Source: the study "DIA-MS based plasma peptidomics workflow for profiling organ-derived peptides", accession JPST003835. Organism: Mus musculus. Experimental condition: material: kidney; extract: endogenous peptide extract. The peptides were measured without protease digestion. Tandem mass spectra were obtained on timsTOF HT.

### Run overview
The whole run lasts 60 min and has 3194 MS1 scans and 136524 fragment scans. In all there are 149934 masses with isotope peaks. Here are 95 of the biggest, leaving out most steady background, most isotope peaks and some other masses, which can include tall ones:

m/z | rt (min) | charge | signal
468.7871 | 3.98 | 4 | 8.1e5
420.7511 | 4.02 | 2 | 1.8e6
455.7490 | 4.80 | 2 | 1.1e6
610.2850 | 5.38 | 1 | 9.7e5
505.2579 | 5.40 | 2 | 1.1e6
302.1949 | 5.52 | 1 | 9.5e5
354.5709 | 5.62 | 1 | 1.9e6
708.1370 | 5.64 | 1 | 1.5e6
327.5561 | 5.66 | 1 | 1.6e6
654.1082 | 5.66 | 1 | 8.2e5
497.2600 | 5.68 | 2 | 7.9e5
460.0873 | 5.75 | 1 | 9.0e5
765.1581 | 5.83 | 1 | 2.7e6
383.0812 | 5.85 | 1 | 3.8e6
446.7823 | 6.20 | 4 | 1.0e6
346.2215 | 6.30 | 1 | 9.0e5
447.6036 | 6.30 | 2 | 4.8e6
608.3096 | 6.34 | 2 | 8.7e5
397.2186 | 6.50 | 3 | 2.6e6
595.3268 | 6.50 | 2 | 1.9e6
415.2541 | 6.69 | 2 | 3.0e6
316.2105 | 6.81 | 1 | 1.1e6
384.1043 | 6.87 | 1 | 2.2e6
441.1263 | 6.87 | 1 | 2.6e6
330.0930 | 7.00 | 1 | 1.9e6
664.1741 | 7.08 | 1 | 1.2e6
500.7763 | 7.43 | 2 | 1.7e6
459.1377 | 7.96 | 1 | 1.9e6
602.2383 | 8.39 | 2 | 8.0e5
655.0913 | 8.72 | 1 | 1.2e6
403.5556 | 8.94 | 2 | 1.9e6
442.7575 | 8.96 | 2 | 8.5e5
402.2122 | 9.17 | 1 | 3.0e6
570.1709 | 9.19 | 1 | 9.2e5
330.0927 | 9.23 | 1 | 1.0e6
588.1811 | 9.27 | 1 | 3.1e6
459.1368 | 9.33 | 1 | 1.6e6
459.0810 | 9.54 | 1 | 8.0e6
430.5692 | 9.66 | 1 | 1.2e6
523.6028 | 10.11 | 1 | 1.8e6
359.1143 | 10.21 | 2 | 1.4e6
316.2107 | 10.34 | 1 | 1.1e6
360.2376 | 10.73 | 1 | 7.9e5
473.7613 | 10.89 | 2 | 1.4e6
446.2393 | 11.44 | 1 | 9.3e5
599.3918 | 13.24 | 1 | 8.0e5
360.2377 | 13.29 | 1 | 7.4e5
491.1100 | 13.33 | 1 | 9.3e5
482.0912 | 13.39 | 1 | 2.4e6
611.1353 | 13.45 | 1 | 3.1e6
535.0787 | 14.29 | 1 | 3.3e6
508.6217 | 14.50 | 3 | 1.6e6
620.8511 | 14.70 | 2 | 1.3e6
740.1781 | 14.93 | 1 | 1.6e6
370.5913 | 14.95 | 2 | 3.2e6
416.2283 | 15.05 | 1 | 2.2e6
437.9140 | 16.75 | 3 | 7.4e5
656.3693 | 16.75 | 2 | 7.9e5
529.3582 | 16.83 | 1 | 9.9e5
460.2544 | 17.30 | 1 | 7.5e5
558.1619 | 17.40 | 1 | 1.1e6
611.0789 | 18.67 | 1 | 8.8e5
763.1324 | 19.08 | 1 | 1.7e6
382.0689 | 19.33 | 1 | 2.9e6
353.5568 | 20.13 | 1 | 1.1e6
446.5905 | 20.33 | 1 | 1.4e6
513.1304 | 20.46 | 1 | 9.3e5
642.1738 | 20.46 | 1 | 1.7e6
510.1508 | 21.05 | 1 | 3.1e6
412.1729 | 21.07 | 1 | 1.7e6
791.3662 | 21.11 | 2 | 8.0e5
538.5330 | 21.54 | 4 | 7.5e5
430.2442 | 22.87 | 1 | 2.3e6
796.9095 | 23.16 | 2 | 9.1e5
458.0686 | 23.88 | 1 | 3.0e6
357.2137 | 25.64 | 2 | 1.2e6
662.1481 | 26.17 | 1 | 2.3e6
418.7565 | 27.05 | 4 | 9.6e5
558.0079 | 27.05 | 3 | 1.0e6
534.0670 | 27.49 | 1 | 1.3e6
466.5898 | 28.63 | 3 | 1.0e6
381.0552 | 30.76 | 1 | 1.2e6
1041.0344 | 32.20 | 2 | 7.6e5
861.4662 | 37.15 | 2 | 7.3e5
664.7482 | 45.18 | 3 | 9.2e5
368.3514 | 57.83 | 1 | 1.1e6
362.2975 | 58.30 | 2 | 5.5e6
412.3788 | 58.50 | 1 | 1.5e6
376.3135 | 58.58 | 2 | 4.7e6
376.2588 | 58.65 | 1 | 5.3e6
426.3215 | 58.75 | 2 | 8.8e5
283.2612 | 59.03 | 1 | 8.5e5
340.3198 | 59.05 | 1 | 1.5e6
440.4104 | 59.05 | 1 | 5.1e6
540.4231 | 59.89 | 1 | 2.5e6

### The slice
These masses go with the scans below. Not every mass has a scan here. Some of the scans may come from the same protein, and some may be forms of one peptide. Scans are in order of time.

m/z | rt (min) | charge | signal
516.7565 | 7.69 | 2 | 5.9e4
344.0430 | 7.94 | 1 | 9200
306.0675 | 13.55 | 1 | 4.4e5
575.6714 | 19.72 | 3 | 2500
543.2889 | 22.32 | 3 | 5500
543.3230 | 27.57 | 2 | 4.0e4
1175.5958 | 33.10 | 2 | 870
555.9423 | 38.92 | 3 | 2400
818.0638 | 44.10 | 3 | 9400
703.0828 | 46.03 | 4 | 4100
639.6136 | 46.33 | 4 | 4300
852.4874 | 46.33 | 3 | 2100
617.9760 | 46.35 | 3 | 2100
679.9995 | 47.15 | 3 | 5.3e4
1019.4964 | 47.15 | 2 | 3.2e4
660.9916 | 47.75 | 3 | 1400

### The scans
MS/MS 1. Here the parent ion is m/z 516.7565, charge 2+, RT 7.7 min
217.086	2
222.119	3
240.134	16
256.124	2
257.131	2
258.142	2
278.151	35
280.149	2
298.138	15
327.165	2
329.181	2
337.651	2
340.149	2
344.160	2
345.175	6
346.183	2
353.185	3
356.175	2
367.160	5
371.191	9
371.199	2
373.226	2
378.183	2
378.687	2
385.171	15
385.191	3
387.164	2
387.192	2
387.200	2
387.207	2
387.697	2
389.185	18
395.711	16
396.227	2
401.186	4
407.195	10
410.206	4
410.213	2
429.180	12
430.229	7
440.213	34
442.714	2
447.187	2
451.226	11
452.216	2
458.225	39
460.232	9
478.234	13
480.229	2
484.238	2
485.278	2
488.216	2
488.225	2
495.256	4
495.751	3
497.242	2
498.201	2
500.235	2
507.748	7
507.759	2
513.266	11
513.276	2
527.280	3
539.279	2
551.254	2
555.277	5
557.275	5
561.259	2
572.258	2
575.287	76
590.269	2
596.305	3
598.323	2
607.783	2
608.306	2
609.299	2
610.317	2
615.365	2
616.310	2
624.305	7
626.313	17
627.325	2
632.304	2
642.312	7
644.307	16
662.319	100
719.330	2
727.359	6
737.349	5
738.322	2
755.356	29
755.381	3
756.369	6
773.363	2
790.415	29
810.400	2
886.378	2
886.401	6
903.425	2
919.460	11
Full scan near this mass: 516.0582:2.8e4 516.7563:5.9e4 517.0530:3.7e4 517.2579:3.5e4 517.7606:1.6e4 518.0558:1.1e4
What it could be: {"[+42.0106]-AEKSPAEMK": "99%"}
Source protein: Protein S100-G (S100g, P97816)
Ions assigned: 278.151 (y2); 298.138 (int PAE); 327.165 (int EKS-H2O); 345.175 (int EKS); 353.185 (b3-H2O); 371.191 (b3); 378.183 (b7++); 385.171 (int SPAE); 387.200 (y7-NH3++); 389.185 (y3-H2O); 395.711 (y7++); 407.195 (y3); 429.180 (int PAEM); 430.229 (a4); 440.213 (b4-H2O); 451.226 (y8-H2O++); 458.225 (b4); 460.232 (y8++); 478.234 (y4); 507.748 (precursor-H2O++); 527.280 (a5); 555.277 (b5); 557.275 (y5-H2O); 575.287 (y5); 598.323 (a6); 608.306 (b6-H2O); 626.313 (b6); 644.307 (y6-H2O); 662.319 (y6); 727.359 (a7); 737.349 (b7-H2O); 738.322 (b7-NH3); 755.356 (b7); 790.415 (y7); 886.401 (b8); 919.460 (y8)

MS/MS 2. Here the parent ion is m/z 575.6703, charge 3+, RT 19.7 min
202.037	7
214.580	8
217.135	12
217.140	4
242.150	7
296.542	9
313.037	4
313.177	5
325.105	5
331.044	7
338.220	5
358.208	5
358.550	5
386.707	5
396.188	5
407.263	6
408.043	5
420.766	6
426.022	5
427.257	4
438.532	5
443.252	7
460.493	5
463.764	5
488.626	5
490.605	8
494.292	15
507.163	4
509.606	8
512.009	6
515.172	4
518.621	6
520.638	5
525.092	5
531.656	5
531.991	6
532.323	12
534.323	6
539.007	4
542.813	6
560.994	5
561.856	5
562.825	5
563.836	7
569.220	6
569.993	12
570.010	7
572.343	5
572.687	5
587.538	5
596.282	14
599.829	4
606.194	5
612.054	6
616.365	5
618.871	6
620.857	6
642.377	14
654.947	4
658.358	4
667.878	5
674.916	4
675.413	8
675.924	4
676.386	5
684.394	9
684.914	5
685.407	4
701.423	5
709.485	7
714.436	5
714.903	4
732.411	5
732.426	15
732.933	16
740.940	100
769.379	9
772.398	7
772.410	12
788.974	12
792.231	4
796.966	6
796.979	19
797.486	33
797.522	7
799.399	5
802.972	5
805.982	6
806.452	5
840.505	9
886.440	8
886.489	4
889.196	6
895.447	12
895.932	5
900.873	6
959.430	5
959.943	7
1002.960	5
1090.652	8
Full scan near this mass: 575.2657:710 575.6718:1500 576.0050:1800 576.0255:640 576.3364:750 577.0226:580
What it could be: {"MIIQRVVLNSRPGKN": "99%"}
Source protein: Prostaglandin reductase 2 (Ptgr2, Q8VDQ1)
Ions assigned: 217.135 (a2); 313.177 (b5-NH3++); 386.707 (y7++); 420.766 (b7++); 443.252 (y8++); 531.991 (y14+++); 532.323 (y14+++ isotope); 534.323 (b9++); 569.993 (precursor-NH3+++); 642.377 (b5); 658.358 (y6); 684.394 (y12++); 732.426 (y13-NH3++); 732.933 (b13++); 740.940 (y13++); 772.410 (y7); 788.974 (y14-NH3++); 796.979 (b14++); 797.486 (y14++); 840.505 (b7)

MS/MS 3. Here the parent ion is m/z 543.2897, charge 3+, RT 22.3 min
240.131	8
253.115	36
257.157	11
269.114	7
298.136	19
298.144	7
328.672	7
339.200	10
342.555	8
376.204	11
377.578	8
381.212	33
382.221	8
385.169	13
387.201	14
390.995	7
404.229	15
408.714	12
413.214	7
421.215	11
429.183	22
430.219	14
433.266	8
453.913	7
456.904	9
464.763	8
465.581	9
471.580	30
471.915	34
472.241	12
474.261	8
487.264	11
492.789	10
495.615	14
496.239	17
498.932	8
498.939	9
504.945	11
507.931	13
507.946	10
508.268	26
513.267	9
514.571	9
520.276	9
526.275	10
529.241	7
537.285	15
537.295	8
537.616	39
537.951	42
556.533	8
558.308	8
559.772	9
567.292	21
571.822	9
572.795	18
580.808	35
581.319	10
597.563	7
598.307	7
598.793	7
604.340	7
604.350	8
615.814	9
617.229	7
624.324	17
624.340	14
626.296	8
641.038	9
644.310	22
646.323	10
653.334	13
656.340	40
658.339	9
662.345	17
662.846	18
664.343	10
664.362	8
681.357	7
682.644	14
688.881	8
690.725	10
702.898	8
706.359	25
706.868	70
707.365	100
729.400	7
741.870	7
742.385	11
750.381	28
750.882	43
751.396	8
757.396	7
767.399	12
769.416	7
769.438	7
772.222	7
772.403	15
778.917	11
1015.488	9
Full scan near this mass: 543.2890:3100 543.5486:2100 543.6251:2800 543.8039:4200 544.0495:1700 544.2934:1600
What it could be: {"KSPAEMKSIFQKYA": "99%"}
Source protein: Protein S100-G (S100g, P97816)
Ions assigned: 253.115 (y2); 328.672 (y5++); 381.212 (y3); 385.169 (int SPAE); 404.229 (int FQK); 421.215 (b8-H2O++); 429.183 (int PAEM); 430.219 (b8++); 471.580 (y12+++); 471.915 (y12+++ isotope); 492.789 (y8++); 496.239 (b5-NH3); 513.267 (b5); 537.285 (precursor-H2O+++); 537.616 (precursor-NH3+++); 537.951 (precursor-NH3+++ isotope); 558.308 (y9++); 567.292 (int FQKY); 615.814 (b11-NH3++); 624.324 (b11++); 626.296 (b6-H2O); 644.310 (b6); 656.340 (y5); 658.339 (y11++); 706.868 (y12++); 707.365 (y12++ isotope); 741.870 (y13-NH3++); 750.381 (y13++); 750.882 (y13++ isotope); 769.416 (y6); 772.403 (b7)

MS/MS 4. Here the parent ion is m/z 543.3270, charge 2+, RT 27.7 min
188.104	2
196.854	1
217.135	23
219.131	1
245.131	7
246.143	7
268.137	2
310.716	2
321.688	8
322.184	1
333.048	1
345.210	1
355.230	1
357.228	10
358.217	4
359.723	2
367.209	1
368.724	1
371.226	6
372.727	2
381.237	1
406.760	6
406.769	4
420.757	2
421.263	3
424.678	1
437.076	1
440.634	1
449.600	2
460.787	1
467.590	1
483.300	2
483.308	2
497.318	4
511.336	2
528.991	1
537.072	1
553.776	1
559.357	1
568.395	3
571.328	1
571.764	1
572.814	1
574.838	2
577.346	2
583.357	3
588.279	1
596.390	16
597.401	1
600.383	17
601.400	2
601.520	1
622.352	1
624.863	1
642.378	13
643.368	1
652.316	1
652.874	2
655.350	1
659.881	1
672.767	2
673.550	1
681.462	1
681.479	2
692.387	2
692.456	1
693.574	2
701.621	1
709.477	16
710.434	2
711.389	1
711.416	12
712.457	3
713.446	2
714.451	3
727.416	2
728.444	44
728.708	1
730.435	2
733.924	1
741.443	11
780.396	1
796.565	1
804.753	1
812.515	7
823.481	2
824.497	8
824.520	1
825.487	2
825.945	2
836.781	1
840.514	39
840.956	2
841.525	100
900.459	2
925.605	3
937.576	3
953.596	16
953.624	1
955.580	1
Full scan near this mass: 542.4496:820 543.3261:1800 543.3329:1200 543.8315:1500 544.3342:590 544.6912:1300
Against scan 2, this peptide measures about 639.35 Da lighter. Recurring here: scan 2's b5, b7 and b7++. Shifted by that mass, divided by the ion's charge: scan 2's y13++ to 421.263 (y7++ here).
What it could be: {"MIIQRVVLN": "99%"}
Source protein: Prostaglandin reductase 2 (Ptgr2, Q8VDQ1)
Ions assigned: 217.135 (a2); 245.131 (b2); 246.143 (y2); 321.688 (b5++); 345.210 (y3); 358.217 (b3); 371.226 (b6++); 420.757 (b7++); 421.263 (y7++); 483.300 (int QRVV); 497.318 (int IQRV); 511.336 (int IIQR); 583.357 (y5-NH3); 600.383 (y5); 642.378 (b5); 711.416 (y6-NH3); 713.446 (a6); 728.444 (y6); 741.443 (b6); 812.515 (a7); 823.481 (b7-NH3); 824.497 (y7-NH3); 840.514 (b7); 841.525 (y7); 925.605 (a8); 937.576 (y8-NH3); 953.596 (b8)

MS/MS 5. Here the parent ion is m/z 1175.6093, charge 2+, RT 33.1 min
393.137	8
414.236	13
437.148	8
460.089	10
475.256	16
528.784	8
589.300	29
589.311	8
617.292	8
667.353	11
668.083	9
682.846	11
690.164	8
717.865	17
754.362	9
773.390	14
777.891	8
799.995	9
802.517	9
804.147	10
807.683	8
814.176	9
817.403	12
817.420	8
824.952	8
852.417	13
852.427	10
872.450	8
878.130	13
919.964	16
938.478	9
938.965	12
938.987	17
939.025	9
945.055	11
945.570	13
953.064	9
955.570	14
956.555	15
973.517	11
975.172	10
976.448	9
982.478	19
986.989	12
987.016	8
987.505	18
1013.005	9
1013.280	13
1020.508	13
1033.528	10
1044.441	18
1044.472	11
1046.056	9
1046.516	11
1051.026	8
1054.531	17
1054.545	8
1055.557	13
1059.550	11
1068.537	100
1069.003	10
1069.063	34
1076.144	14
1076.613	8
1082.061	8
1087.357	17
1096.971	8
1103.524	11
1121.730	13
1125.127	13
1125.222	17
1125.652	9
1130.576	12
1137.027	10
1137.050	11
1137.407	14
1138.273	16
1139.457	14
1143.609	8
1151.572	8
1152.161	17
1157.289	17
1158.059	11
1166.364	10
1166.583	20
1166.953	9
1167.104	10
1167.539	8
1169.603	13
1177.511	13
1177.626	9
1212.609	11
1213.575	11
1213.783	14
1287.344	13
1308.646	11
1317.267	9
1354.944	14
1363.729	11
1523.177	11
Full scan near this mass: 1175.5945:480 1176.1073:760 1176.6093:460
What it could be: {"TKAVEHADGGVAAGVAVLDNPYPV": "90%"}
Source protein: Glutathione synthetase (Gss, P51855)
Ions assigned: 475.256 (y4); 589.300 (y5); 717.865 (b16++); 817.403 (y7); 852.417 (b8); 872.450 (b19-H2O++); 938.478 (b20++); 938.987 (b20++ isotope); 987.016 (b21++); 987.505 (y9); 1059.550 (b22-H2O++); 1068.537 (b22++); 1143.609 (y11); 1166.583 (precursor-H2O++); 1167.104 (precursor-NH3++)

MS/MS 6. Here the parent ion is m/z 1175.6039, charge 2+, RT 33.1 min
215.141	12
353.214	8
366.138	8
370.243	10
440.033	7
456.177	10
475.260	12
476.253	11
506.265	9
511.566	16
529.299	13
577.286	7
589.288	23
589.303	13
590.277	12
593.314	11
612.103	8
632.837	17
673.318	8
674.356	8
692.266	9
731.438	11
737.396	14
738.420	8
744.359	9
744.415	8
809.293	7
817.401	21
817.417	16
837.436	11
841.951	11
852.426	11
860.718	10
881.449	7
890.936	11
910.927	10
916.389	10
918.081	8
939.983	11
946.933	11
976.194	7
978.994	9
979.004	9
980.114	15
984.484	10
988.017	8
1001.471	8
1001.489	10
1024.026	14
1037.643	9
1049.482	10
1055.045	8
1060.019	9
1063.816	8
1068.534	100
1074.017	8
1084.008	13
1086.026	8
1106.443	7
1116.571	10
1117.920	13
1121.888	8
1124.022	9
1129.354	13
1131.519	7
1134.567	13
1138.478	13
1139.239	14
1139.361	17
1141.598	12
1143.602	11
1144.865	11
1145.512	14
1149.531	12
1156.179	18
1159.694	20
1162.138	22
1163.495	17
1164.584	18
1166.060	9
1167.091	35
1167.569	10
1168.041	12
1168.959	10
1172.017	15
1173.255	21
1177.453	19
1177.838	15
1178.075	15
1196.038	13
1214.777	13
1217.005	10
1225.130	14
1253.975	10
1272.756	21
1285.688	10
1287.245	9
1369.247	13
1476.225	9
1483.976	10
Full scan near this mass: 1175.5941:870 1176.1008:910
Same precursor as scan 5 and at about the same time. Recurring here: scan 5's b8, b22++, y4, y5, y7 and y11.
What it could be: {"TKAVEHADGGVAAGVAVLDNPYPV": "90%"}
Source protein: Glutathione synthetase (Gss, P51855)
Ions assigned: 215.141 (y2); 475.260 (y4); 529.299 (b5); 589.303 (y5); 737.396 (b7); 817.417 (y7); 852.426 (b8); 881.449 (b19++); 1060.019 (b22-NH3++); 1068.534 (b22++); 1116.571 (y23-NH3++); 1143.602 (y11); 1167.091 (precursor-NH3++); 1285.688 (y13)

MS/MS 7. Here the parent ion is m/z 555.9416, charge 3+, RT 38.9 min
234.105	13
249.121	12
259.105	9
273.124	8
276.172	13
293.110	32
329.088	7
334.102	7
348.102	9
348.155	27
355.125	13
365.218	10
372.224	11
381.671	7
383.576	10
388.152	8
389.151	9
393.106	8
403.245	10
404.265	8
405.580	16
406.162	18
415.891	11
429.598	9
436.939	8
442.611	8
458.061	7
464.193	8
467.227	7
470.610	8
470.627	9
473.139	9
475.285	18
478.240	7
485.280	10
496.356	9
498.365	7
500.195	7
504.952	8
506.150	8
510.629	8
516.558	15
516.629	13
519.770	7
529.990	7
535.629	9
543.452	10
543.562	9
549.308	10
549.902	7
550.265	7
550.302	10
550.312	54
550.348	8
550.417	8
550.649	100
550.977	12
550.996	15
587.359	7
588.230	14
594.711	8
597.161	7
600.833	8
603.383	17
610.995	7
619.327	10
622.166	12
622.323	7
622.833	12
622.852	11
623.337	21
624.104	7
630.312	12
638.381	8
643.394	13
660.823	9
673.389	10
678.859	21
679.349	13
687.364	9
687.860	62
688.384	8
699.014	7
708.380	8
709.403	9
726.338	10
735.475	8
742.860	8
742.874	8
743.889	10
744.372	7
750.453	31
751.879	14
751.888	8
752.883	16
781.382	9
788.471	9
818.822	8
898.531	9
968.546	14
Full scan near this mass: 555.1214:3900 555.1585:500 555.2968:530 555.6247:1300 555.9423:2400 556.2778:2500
What it could be: {"YEEFEAFFKKLSQ": "99%"}
Source protein: Protein S100-G (S100g, P97816)
Ions assigned: 234.105 (y2); 293.110 (b2); 475.285 (y4); 549.308 (y9++); 550.265 (precursor-NH3+++); 603.383 (y5); 622.833 (y10++); 687.364 (y11++); 742.874 (y12-H2O++); 750.453 (y6); 751.879 (y12++); 968.546 (y8)

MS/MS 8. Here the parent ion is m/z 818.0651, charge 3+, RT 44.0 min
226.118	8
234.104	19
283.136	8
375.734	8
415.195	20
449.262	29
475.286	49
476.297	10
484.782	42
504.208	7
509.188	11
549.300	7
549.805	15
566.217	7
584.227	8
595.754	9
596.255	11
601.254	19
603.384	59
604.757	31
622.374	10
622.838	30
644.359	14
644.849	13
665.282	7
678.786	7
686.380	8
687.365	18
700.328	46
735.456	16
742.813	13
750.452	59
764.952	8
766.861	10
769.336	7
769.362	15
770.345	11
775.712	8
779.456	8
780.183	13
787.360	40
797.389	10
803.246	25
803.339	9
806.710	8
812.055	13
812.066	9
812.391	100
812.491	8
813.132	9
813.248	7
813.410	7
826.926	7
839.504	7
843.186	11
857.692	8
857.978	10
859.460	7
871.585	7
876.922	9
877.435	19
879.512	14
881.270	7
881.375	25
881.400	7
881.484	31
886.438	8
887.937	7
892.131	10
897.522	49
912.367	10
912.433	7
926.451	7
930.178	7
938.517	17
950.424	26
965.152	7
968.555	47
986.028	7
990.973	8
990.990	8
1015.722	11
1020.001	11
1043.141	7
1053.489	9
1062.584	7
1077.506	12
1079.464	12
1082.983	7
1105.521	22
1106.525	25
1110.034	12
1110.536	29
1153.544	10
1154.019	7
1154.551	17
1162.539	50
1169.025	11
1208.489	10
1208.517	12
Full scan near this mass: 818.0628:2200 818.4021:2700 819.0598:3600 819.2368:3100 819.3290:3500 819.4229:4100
Relative to scan 7, this peptide measures about 786.37 Da heavier. Shared peaks include that scan's y2, y4, y5, y6, y8, y9++, y10++ and y11++. Shifted by that mass: scan 7's b2 to 1079.464 (b10 here).
What it could be: {"KNGDGEVSYEEFEAFFKKLSQ": "99%"}
Source protein: Protein S100-G (S100g, P97816)
Ions assigned: 226.118 (b2-NH3); 234.104 (y2); 283.136 (b3-NH3); 375.734 (y6++); 415.195 (b4); 449.262 (y7++); 475.286 (y4); 484.782 (y8++); 509.188 (int SYEE); 549.300 (y9++); 584.227 (b6-NH3); 595.754 (b11-H2O++); 596.255 (b11-NH3++); 601.254 (b6); 603.384 (y5); 604.757 (b11++); 622.838 (y10++); 687.365 (y11++); 700.328 (b7); 742.813 (b13++); 750.452 (y6); 769.336 (b8-H2O); 770.345 (b8-NH3); 787.360 (b8); 812.055 (precursor-H2O+++); 812.391 (precursor-NH3+++); 876.922 (y14++); 879.512 (y7-H2O); 897.522 (y7); 926.451 (y15++); 950.424 (b9); 968.555 (y8); 990.990 (y16++); 1053.489 (b18++); 1079.464 (b10); 1105.521 (y19++); 1110.034 (b19++); 1110.536 (b19++ isotope); 1153.544 (b20++); 1154.019 (y20-NH3++); 1162.539 (y20++); 1208.517 (b11)

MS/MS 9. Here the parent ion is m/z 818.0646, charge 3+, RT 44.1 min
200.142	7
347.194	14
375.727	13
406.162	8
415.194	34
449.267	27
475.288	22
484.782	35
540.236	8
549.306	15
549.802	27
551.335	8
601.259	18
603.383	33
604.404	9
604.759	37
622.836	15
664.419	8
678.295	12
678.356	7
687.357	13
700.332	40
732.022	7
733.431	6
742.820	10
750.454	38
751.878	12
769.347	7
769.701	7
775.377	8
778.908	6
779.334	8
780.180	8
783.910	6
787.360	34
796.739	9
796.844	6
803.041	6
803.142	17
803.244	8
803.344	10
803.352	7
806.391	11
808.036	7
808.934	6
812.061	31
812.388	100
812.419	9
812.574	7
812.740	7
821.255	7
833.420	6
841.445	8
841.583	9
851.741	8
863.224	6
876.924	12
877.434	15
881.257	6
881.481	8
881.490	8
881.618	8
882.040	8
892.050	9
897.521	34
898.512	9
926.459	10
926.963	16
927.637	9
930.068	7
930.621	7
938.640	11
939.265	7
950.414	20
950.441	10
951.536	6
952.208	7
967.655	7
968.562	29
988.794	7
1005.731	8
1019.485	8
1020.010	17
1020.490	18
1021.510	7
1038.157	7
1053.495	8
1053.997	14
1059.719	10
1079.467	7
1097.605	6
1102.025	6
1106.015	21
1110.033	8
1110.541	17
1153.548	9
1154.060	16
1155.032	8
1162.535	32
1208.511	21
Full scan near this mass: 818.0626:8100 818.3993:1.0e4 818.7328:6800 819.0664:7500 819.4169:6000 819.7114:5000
Same precursor as scan 8 and at about the same time. Recurring here: that scan's y8, y8++, y9++, y10++, y11++, y14++, y15++ and y20++.
What it could be: {"KNGDGEVSYEEFEAFFKKLSQ": "99%"}
Source protein: Protein S100-G (S100g, P97816)
Ions assigned: 347.194 (y3); 375.727 (y6++); 406.162 (int EEF); 415.194 (b4); 449.267 (y7++); 475.288 (y4); 484.782 (y8++); 540.236 (b10++); 549.306 (y9++); 551.335 (int FFKK); 601.259 (b6); 603.383 (y5); 604.759 (b11++); 622.836 (y10++); 678.295 (b12++); 678.356 (y11-H2O++); 687.357 (y11++); 700.332 (b7); 733.431 (y6-NH3); 742.820 (b13++); 750.454 (y6); 751.878 (y12++); 769.347 (b8-H2O); 787.360 (b8); 812.061 (precursor-H2O+++); 812.388 (precursor-NH3+++); 833.420 (y13++); 876.924 (y14++); 877.434 (y14++ isotope); 897.521 (y7); 926.459 (y15++); 926.963 (y15++ isotope); 950.414 (b9); 951.536 (y8-NH3); 968.562 (y8); 1019.485 (y17++); 1053.495 (b18++); 1053.997 (b18++ isotope); 1079.467 (b10); 1097.605 (y9); 1110.033 (b19++); 1110.541 (b19++ isotope); 1153.548 (b20++); 1154.060 (b20++ isotope); 1162.535 (y20++); 1208.511 (b11)

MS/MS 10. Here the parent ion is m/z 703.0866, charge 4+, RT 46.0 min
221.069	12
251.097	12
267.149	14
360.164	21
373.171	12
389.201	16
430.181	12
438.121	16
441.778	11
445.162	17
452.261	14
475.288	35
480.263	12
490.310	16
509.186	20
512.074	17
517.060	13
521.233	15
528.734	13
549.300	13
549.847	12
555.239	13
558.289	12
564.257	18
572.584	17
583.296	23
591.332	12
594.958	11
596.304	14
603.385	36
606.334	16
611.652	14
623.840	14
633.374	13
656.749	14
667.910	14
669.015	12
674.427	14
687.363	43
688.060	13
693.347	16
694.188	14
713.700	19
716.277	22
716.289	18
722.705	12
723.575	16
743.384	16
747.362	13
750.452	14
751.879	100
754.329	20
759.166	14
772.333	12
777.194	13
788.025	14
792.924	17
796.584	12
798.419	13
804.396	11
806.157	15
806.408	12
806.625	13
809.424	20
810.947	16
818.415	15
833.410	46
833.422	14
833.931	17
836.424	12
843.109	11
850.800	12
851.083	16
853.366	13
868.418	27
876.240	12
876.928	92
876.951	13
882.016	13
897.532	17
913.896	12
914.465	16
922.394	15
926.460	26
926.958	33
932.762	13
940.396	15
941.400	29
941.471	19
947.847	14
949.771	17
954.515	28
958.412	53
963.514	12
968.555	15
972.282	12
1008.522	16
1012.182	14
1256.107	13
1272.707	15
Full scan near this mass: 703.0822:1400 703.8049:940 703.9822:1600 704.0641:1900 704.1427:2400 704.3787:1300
Relative to scan 8, the neutral mass is about 357.14 Da heavier. The peaks in common include scan 8's y5, y6, y7, y8, y9++, y11++, y14++ and y15++. Moved by the same mass: scan 8's b6 to 958.412 (b9 here).
What it could be: {"ELDKNGDGEVSYEEFEAFFKKLSQ": "99%"}
Source protein: Protein S100-G (S100g, P97816)
Ions assigned: 373.171 (int GEVS); 475.288 (y4); 509.186 (int SYEE); 549.300 (y9++); 603.385 (y5); 687.363 (y11++); 750.452 (y6); 751.879 (y12++); 754.329 (b7-H2O); 833.410 (y13++); 868.418 (y14-NH3++); 876.928 (y14++); 897.532 (y7); 926.460 (y15++); 926.958 (y15++ isotope); 940.396 (b9-H2O); 958.412 (b9); 968.555 (y8)

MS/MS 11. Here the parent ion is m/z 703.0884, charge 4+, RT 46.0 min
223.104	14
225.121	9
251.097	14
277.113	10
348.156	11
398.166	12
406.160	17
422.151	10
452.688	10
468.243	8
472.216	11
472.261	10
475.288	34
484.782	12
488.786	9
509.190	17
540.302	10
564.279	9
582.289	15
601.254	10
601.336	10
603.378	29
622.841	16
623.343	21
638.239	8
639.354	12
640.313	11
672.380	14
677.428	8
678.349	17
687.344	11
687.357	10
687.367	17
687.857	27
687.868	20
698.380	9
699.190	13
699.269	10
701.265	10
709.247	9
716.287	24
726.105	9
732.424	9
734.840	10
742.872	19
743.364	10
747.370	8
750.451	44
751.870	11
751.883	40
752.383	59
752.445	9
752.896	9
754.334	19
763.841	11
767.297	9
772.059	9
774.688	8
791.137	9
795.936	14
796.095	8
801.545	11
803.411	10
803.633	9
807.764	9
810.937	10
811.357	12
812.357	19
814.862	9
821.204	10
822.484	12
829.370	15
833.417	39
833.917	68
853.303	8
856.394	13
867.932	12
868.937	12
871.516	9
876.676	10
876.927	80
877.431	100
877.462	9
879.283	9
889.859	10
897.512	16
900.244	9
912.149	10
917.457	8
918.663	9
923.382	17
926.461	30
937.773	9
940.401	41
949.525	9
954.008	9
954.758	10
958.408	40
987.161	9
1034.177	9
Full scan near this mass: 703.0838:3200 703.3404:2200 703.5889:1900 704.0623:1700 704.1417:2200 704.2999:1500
The same precursor as scan 10 and at about the same time. The peaks in common include that scan's y5, y6, y7, y11++, y12++, y13++, y14++ and y15++.
What it could be: {"ELDKNGDGEVSYEEFEAFFKKLSQ": "99%"}
Source protein: Protein S100-G (S100g, P97816)
Ions assigned: 225.121 (b2-H2O); 348.156 (int FEA); 406.160 (int EEF); 468.243 (b4-H2O); 475.288 (y4); 484.782 (y8++); 509.190 (int SYEE); 540.302 (y9-H2O++); 582.289 (b5-H2O); 603.378 (y5); 622.841 (y10++); 623.343 (y10++ isotope); 678.349 (y11-H2O++); 687.357 (y11++); 742.872 (y12-H2O++); 743.364 (y12-NH3++); 750.451 (y6); 751.883 (y12++); 752.383 (y12++ isotope); 754.334 (b7-H2O); 811.357 (b8-H2O); 829.370 (b8); 833.417 (y13++); 833.917 (y13++ isotope); 856.394 (y22+++); 867.932 (y14-H2O++); 876.927 (y14++); 877.431 (y14++ isotope); 897.512 (y7); 917.457 (y15-H2O++); 926.461 (y15++); 940.401 (b9-H2O); 958.408 (b9)

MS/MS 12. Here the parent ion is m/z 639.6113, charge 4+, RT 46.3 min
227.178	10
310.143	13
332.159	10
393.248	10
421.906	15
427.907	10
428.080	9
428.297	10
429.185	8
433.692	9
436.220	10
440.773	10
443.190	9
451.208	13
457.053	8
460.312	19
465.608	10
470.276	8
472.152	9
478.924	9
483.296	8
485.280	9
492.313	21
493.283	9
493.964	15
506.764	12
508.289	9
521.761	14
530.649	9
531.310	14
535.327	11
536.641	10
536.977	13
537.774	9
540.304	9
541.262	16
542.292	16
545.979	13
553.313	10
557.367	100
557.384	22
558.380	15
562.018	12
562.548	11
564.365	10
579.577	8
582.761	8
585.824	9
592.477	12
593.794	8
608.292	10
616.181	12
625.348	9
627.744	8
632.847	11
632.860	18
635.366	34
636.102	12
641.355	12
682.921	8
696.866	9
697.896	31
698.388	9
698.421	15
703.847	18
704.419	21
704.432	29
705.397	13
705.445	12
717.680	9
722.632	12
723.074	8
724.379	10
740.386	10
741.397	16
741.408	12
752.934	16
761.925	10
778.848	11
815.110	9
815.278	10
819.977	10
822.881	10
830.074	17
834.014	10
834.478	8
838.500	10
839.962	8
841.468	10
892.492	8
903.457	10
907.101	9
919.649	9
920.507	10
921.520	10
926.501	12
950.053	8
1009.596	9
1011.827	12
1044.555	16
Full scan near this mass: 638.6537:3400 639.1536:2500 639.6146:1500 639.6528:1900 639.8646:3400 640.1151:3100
What it could be: {"PDQLSKEELKLLIQSEFPSLLK": "90%"}
Source protein: Protein S100-G (S100g, P97816)
Ions assigned: 332.159 (int FPS); 427.907 (b11+++); 436.220 (b4-H2O); 460.312 (y4); 465.608 (b12+++); 541.262 (b5); 545.979 (b14+++); 557.367 (y5); 632.847 (b11-NH3++); 635.366 (precursor-NH3++++); 641.355 (b11++); 697.896 (b12++); 704.432 (y6); 920.507 (y8); 926.501 (b16++)

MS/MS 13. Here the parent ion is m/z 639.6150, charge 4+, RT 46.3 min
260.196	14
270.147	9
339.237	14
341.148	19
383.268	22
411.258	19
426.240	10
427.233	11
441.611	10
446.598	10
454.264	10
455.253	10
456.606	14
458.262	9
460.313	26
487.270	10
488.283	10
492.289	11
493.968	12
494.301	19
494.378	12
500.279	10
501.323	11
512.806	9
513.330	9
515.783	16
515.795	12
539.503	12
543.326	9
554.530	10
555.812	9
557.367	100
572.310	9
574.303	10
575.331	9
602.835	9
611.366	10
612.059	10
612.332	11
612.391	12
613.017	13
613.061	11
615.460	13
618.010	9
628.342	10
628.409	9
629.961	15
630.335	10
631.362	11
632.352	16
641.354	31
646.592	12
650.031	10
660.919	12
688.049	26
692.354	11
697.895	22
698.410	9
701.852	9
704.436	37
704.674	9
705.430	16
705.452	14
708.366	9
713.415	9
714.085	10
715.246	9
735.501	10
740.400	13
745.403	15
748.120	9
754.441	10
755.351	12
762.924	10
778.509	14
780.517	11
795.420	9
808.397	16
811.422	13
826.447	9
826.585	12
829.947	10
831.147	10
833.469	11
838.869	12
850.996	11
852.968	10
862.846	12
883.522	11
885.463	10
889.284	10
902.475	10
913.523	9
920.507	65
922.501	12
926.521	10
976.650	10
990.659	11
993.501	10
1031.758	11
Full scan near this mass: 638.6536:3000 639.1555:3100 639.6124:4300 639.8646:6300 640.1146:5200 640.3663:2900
Same precursor as scan 12 and at about the same time. The peaks in common include scan 12's b11++, b12++, b16++, y4, y5, y6 and y8.
What it could be: {"PDQLSKEELKLLIQSEFPSLLK": "90%"}
Source protein: Protein S100-G (S100g, P97816)
Ions assigned: 260.196 (y2); 341.148 (b3); 411.258 (int PSLL); 458.262 (int LSKE); 460.313 (y4); 515.783 (y9-H2O++); 557.367 (y5); 618.010 (b16+++); 632.352 (b11-H2O++); 641.354 (b11++); 697.895 (b12++); 704.436 (y6); 754.441 (b13++); 833.469 (y7); 852.968 (b15-H2O++); 920.507 (y8); 926.521 (b16++)

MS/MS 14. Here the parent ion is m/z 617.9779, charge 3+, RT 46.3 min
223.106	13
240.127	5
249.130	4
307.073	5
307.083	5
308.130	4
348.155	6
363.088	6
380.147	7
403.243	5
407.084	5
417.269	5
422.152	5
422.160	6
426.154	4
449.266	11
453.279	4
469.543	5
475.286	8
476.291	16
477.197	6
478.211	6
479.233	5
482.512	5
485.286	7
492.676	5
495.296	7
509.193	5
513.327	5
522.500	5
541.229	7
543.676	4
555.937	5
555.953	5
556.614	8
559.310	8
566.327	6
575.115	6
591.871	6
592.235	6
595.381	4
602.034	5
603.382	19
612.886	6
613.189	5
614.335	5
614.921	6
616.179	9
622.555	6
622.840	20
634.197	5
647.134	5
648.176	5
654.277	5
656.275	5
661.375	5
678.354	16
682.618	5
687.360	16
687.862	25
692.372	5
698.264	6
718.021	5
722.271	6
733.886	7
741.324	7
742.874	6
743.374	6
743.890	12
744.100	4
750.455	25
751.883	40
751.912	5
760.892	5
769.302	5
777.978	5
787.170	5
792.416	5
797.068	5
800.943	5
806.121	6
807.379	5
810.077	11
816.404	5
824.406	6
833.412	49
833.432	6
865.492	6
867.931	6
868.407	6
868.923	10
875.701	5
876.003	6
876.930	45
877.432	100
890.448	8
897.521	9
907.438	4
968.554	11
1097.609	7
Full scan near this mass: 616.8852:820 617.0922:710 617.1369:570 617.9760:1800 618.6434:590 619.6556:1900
Compared with scan 7, the neutral mass is about 186.11 Da heavier. Shared peaks include scan 7's y4, y5, y6, y8, y10++, y11++ and y12++.
What it could be: {"VSYEEFEAFFKKLSQ": "99%"}
Source protein: Protein S100-G (S100g, P97816)
Ions assigned: 348.155 (int FEA); 380.147 (int SYE); 422.160 (int YEE); 449.266 (y7++); 475.286 (y4); 477.197 (int EFEA); 509.193 (int SYEE); 603.382 (y5); 614.335 (y10-NH3++); 622.840 (y10++); 678.354 (y11-H2O++); 687.360 (y11++); 687.862 (y11++ isotope); 742.874 (y12-H2O++); 743.374 (y12-NH3++); 750.455 (y6); 751.883 (y12++); 824.406 (y13-H2O++); 833.412 (y13++); 867.931 (y14-H2O++); 868.407 (y14-NH3++); 876.930 (y14++); 897.521 (y7); 968.554 (y8); 1097.609 (y9)

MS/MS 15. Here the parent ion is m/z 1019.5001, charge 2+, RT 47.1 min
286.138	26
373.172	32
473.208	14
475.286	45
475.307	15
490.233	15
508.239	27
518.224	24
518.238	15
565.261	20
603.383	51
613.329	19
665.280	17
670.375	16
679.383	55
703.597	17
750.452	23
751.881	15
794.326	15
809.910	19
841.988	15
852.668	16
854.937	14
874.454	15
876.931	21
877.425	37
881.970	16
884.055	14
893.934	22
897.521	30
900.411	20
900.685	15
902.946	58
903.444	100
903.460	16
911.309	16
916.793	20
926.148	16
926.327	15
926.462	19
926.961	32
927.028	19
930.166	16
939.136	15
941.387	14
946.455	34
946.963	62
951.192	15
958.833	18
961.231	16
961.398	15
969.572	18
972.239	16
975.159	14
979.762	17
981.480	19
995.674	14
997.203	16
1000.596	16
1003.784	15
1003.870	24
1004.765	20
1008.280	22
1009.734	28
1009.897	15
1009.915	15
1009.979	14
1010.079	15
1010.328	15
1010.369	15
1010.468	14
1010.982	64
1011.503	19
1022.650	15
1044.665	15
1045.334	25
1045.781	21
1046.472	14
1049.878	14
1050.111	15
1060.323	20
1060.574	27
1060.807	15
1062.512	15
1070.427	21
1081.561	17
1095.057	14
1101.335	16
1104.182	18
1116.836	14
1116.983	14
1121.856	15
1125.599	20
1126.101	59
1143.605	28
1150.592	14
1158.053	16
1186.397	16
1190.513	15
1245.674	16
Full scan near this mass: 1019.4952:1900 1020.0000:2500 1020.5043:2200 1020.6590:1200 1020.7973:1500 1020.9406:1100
Compared with scan 14, this peptide measures about 186.07 Da heavier. Recurring here: scan 14's y4, y5, y6, y7, y12++ and y14++. Shifted by that mass, divided by the ion's charge: scan 14's y13++ to 926.462 (y15++ here).
What it could be: {"GEVSYEEFEAFFKKLSQ": "99%"}
Source protein: Protein S100-G (S100g, P97816)
Ions assigned: 286.138 (b3); 373.172 (b4); 475.286 (y4); 518.224 (b5-H2O); 603.383 (y5); 665.280 (b6); 750.452 (y6); 751.881 (y12++); 794.326 (b7); 876.931 (y14++); 877.425 (y14++ isotope); 893.934 (b15-H2O++); 897.521 (y7); 902.946 (b15++); 903.444 (b15++ isotope); 926.462 (y15++); 926.961 (y15++ isotope); 941.387 (b8); 946.455 (b16++); 946.963 (b16++ isotope); 1010.982 (precursor-NH3++); 1070.427 (b9)

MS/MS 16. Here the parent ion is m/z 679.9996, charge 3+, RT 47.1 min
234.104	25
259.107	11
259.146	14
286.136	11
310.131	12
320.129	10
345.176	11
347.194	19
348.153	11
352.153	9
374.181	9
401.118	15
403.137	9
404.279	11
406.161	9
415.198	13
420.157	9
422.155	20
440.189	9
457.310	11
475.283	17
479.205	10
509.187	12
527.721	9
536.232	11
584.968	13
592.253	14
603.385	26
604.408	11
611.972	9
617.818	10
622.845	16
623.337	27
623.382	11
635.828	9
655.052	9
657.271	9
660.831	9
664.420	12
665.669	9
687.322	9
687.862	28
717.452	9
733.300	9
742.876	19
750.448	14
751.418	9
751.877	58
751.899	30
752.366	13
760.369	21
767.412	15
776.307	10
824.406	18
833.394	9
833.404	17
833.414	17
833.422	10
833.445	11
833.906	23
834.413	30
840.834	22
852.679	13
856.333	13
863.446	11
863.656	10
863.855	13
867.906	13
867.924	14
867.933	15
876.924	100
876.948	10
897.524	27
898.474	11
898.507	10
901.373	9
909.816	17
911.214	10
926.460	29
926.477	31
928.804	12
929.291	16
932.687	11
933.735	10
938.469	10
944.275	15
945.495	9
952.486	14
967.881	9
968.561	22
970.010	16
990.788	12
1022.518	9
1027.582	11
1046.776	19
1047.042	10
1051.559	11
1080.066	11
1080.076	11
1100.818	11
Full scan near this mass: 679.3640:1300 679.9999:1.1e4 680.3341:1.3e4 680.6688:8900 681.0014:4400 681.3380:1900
The same neutral mass as scan 15, at another charge and at about the same time. Recurring here: that scan's b3, y4, y5, y6, y7, y12++, y14++ and y15++.
What it could be: {"GEVSYEEFEAFFKKLSQ": "99%"}
Source protein: Protein S100-G (S100g, P97816)
Ions assigned: 234.104 (y2); 286.136 (b3); 347.194 (y3); 348.153 (int FEA); 406.161 (int EEF); 422.155 (int YEE); 457.310 (int KKLS); 475.283 (y4); 509.187 (int SYEE); 536.232 (b5); 603.385 (y5); 622.845 (y10++); 742.876 (y12-H2O++); 750.448 (y6); 751.877 (y12++); 776.307 (b7-H2O); 824.406 (y13-H2O++); 833.414 (y13++); 867.924 (y14-H2O++); 876.924 (y14++); 897.524 (y7); 926.460 (y15++); 968.561 (y8)

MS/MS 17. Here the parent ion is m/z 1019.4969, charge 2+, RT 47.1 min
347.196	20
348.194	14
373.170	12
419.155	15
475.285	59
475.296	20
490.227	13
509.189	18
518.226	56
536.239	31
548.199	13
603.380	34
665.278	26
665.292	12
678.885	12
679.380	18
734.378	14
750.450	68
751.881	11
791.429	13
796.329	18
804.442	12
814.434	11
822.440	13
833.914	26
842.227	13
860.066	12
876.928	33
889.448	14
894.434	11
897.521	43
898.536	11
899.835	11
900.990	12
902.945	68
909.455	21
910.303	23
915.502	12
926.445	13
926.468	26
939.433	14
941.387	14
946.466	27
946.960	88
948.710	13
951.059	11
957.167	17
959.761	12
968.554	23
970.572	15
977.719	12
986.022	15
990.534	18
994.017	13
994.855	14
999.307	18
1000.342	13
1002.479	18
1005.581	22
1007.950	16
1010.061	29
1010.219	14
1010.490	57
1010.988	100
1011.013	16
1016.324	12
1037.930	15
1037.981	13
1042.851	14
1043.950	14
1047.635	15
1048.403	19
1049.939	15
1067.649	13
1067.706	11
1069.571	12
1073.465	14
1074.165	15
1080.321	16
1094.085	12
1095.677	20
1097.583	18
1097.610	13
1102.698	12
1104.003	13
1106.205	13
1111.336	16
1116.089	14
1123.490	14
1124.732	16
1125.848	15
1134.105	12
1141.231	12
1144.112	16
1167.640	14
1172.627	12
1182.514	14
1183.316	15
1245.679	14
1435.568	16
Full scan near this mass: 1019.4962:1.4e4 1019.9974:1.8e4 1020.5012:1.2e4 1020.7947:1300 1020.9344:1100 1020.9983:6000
Same neutral mass as scan 16, at another charge and at about the same time. Shared peaks include scan 16's y4, y5, y6, y7, y8, y12++, y14++ and y15++.
What it could be: {"GEVSYEEFEAFFKKLSQ": "99%"}
Source protein: Protein S100-G (S100g, P97816)
Ions assigned: 347.196 (y3); 373.170 (b4); 475.285 (y4); 509.189 (int SYEE); 518.226 (b5-H2O); 536.239 (b5); 603.380 (y5); 665.278 (b6); 750.450 (y6); 751.881 (y12++); 876.928 (y14++); 894.434 (b15-NH3++); 897.521 (y7); 902.945 (b15++); 926.468 (y15++); 941.387 (b8); 946.466 (b16++); 968.554 (y8); 1010.490 (precursor-H2O++); 1010.988 (precursor-NH3++); 1097.610 (y9)

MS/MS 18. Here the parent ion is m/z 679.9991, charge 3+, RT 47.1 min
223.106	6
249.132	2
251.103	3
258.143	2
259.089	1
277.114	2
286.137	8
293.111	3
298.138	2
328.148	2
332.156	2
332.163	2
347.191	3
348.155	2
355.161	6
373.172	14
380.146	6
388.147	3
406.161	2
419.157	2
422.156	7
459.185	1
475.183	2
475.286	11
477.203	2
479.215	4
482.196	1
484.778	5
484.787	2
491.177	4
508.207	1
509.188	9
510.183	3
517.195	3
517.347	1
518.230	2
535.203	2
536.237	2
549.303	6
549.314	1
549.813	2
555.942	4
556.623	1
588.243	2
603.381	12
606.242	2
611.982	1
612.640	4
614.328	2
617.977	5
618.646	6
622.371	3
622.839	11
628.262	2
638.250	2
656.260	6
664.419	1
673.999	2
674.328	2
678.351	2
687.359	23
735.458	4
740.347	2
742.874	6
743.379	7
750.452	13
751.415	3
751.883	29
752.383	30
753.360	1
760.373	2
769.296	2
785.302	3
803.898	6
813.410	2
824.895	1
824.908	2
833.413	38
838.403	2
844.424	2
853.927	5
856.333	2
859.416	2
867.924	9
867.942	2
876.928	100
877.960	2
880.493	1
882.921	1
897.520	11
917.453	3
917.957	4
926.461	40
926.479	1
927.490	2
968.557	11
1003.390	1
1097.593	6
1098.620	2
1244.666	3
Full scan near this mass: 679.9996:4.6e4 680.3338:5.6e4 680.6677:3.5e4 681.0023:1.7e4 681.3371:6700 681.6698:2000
The same precursor as scan 16 and at about the same time. Shared peaks include that scan's y6, y7, y8, y10++, y12++, y13++, y14++ and y15++.
What it could be: {"GEVSYEEFEAFFKKLSQ": "99%"}
Source protein: Protein S100-G (S100g, P97816)
Ions assigned: 223.106 (int SY-CO); 251.103 (int SY); 258.143 (a3); 286.137 (b3); 293.111 (int YE); 347.191 (y3); 348.155 (int FEA); 355.161 (b4-H2O); 373.172 (b4); 380.146 (int SYE); 406.161 (int EEF); 422.156 (int YEE); 475.286 (y4); 479.215 (int EVSY); 484.778 (y8++); 509.188 (int SYEE); 517.347 (int FKKL); 518.230 (b5-H2O); 535.203 (int EEFE); 536.237 (b5); 549.303 (y9++); 603.381 (y5); 614.328 (y10-NH3++); 617.977 (y15+++); 622.839 (y10++); 673.999 (precursor-H2O+++); 674.328 (precursor-NH3+++); 678.351 (y11-H2O++); 687.359 (y11++); 742.874 (y12-H2O++); 743.379 (y12-H2O++ isotope); 750.452 (y6); 751.883 (y12++); 752.383 (y12++ isotope); 824.895 (y13-NH3++); 833.413 (y13++); 867.924 (y14-H2O++); 876.928 (y14++); 880.493 (y7-NH3); 897.520 (y7); 917.453 (y15-H2O++); 917.957 (y15-NH3++); 926.461 (y15++); 968.557 (y8); 1097.593 (y9); 1244.666 (y10)

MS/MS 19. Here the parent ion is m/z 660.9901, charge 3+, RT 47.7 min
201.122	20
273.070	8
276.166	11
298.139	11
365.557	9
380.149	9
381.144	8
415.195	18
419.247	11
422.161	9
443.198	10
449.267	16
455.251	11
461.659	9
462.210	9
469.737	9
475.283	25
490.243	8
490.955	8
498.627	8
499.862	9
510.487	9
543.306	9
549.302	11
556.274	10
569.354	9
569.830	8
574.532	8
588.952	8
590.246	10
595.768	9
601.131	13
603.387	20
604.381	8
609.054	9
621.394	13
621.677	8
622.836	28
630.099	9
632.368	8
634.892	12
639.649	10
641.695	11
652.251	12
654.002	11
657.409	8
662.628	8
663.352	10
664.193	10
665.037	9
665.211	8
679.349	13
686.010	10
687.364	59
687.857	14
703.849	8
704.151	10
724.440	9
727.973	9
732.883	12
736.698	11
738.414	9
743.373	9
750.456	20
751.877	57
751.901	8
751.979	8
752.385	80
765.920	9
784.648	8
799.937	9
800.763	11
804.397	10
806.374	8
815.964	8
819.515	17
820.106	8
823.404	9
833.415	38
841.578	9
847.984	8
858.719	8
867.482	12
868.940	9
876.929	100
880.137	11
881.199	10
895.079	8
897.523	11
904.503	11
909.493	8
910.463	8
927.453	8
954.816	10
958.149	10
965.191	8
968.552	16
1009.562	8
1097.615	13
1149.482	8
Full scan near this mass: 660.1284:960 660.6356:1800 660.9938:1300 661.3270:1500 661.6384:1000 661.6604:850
Against scan 18, this peptide measures about 57.03 Da lighter. The peaks in common include scan 18's y8, y9, y9++, y10++, y11++, y12++, y13++ and y14++.
What it could be: {"EVSYEEFEAFFKKLSQ": "99%"}
Source protein: Protein S100-G (S100g, P97816)
Ions assigned: 201.122 (a2); 298.139 (b3-H2O); 380.149 (int SYE); 422.161 (int YEE); 449.267 (y7++); 475.283 (y4); 549.302 (y9++); 590.246 (b5-H2O); 603.387 (y5); 622.836 (y10++); 687.364 (y11++); 743.373 (y12-NH3++); 750.456 (y6); 751.877 (y12++); 752.385 (y12++ isotope); 833.415 (y13++); 876.929 (y14++); 897.523 (y7); 968.552 (y8); 1097.615 (y9)

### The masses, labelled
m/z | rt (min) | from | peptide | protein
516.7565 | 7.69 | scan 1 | [+42.0106]-AEKSPAEMK | S100g
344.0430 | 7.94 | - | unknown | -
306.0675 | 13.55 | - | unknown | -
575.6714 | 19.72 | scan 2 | MIIQRVVLNSRPGKN | Ptgr2
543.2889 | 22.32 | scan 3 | KSPAEMKSIFQKYA | S100g
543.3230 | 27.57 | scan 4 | MIIQRVVLN | Ptgr2
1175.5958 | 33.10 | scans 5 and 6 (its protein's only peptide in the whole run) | TKAVEHADGGVAAGVAVLDNPYPV | Gss (rests on one peptide)
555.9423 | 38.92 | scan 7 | YEEFEAFFKKLSQ | S100g
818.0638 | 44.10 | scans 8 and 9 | KNGDGEVSYEEFEAFFKKLSQ | S100g
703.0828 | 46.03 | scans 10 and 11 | ELDKNGDGEVSYEEFEAFFKKLSQ | S100g
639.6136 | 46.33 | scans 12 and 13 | PDQLSKEELKLLIQSEFPSLLK | S100g
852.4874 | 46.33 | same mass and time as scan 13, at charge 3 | PDQLSKEELKLLIQSEFPSLLK | S100g
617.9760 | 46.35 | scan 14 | VSYEEFEAFFKKLSQ | S100g
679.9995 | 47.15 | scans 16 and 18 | GEVSYEEFEAFFKKLSQ | S100g
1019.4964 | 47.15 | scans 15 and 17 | GEVSYEEFEAFFKKLSQ | S100g
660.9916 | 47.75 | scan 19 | EVSYEEFEAFFKKLSQ | S100g

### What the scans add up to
- Scans 1, 3, 7, 8, 9, 10, 11, 12, 13, 14, 15, 16, 17, 18 and 19: 9 peptides of Protein S100-G (S100g, P97816). These scans cover residues 3-18, 24-45 and 56-79 of its 79 residues.
- Scans 2 and 4: 2 peptides of Prostaglandin reductase 2 (Ptgr2, Q8VDQ1). These scans cover residues 1-15 of its 351 residues.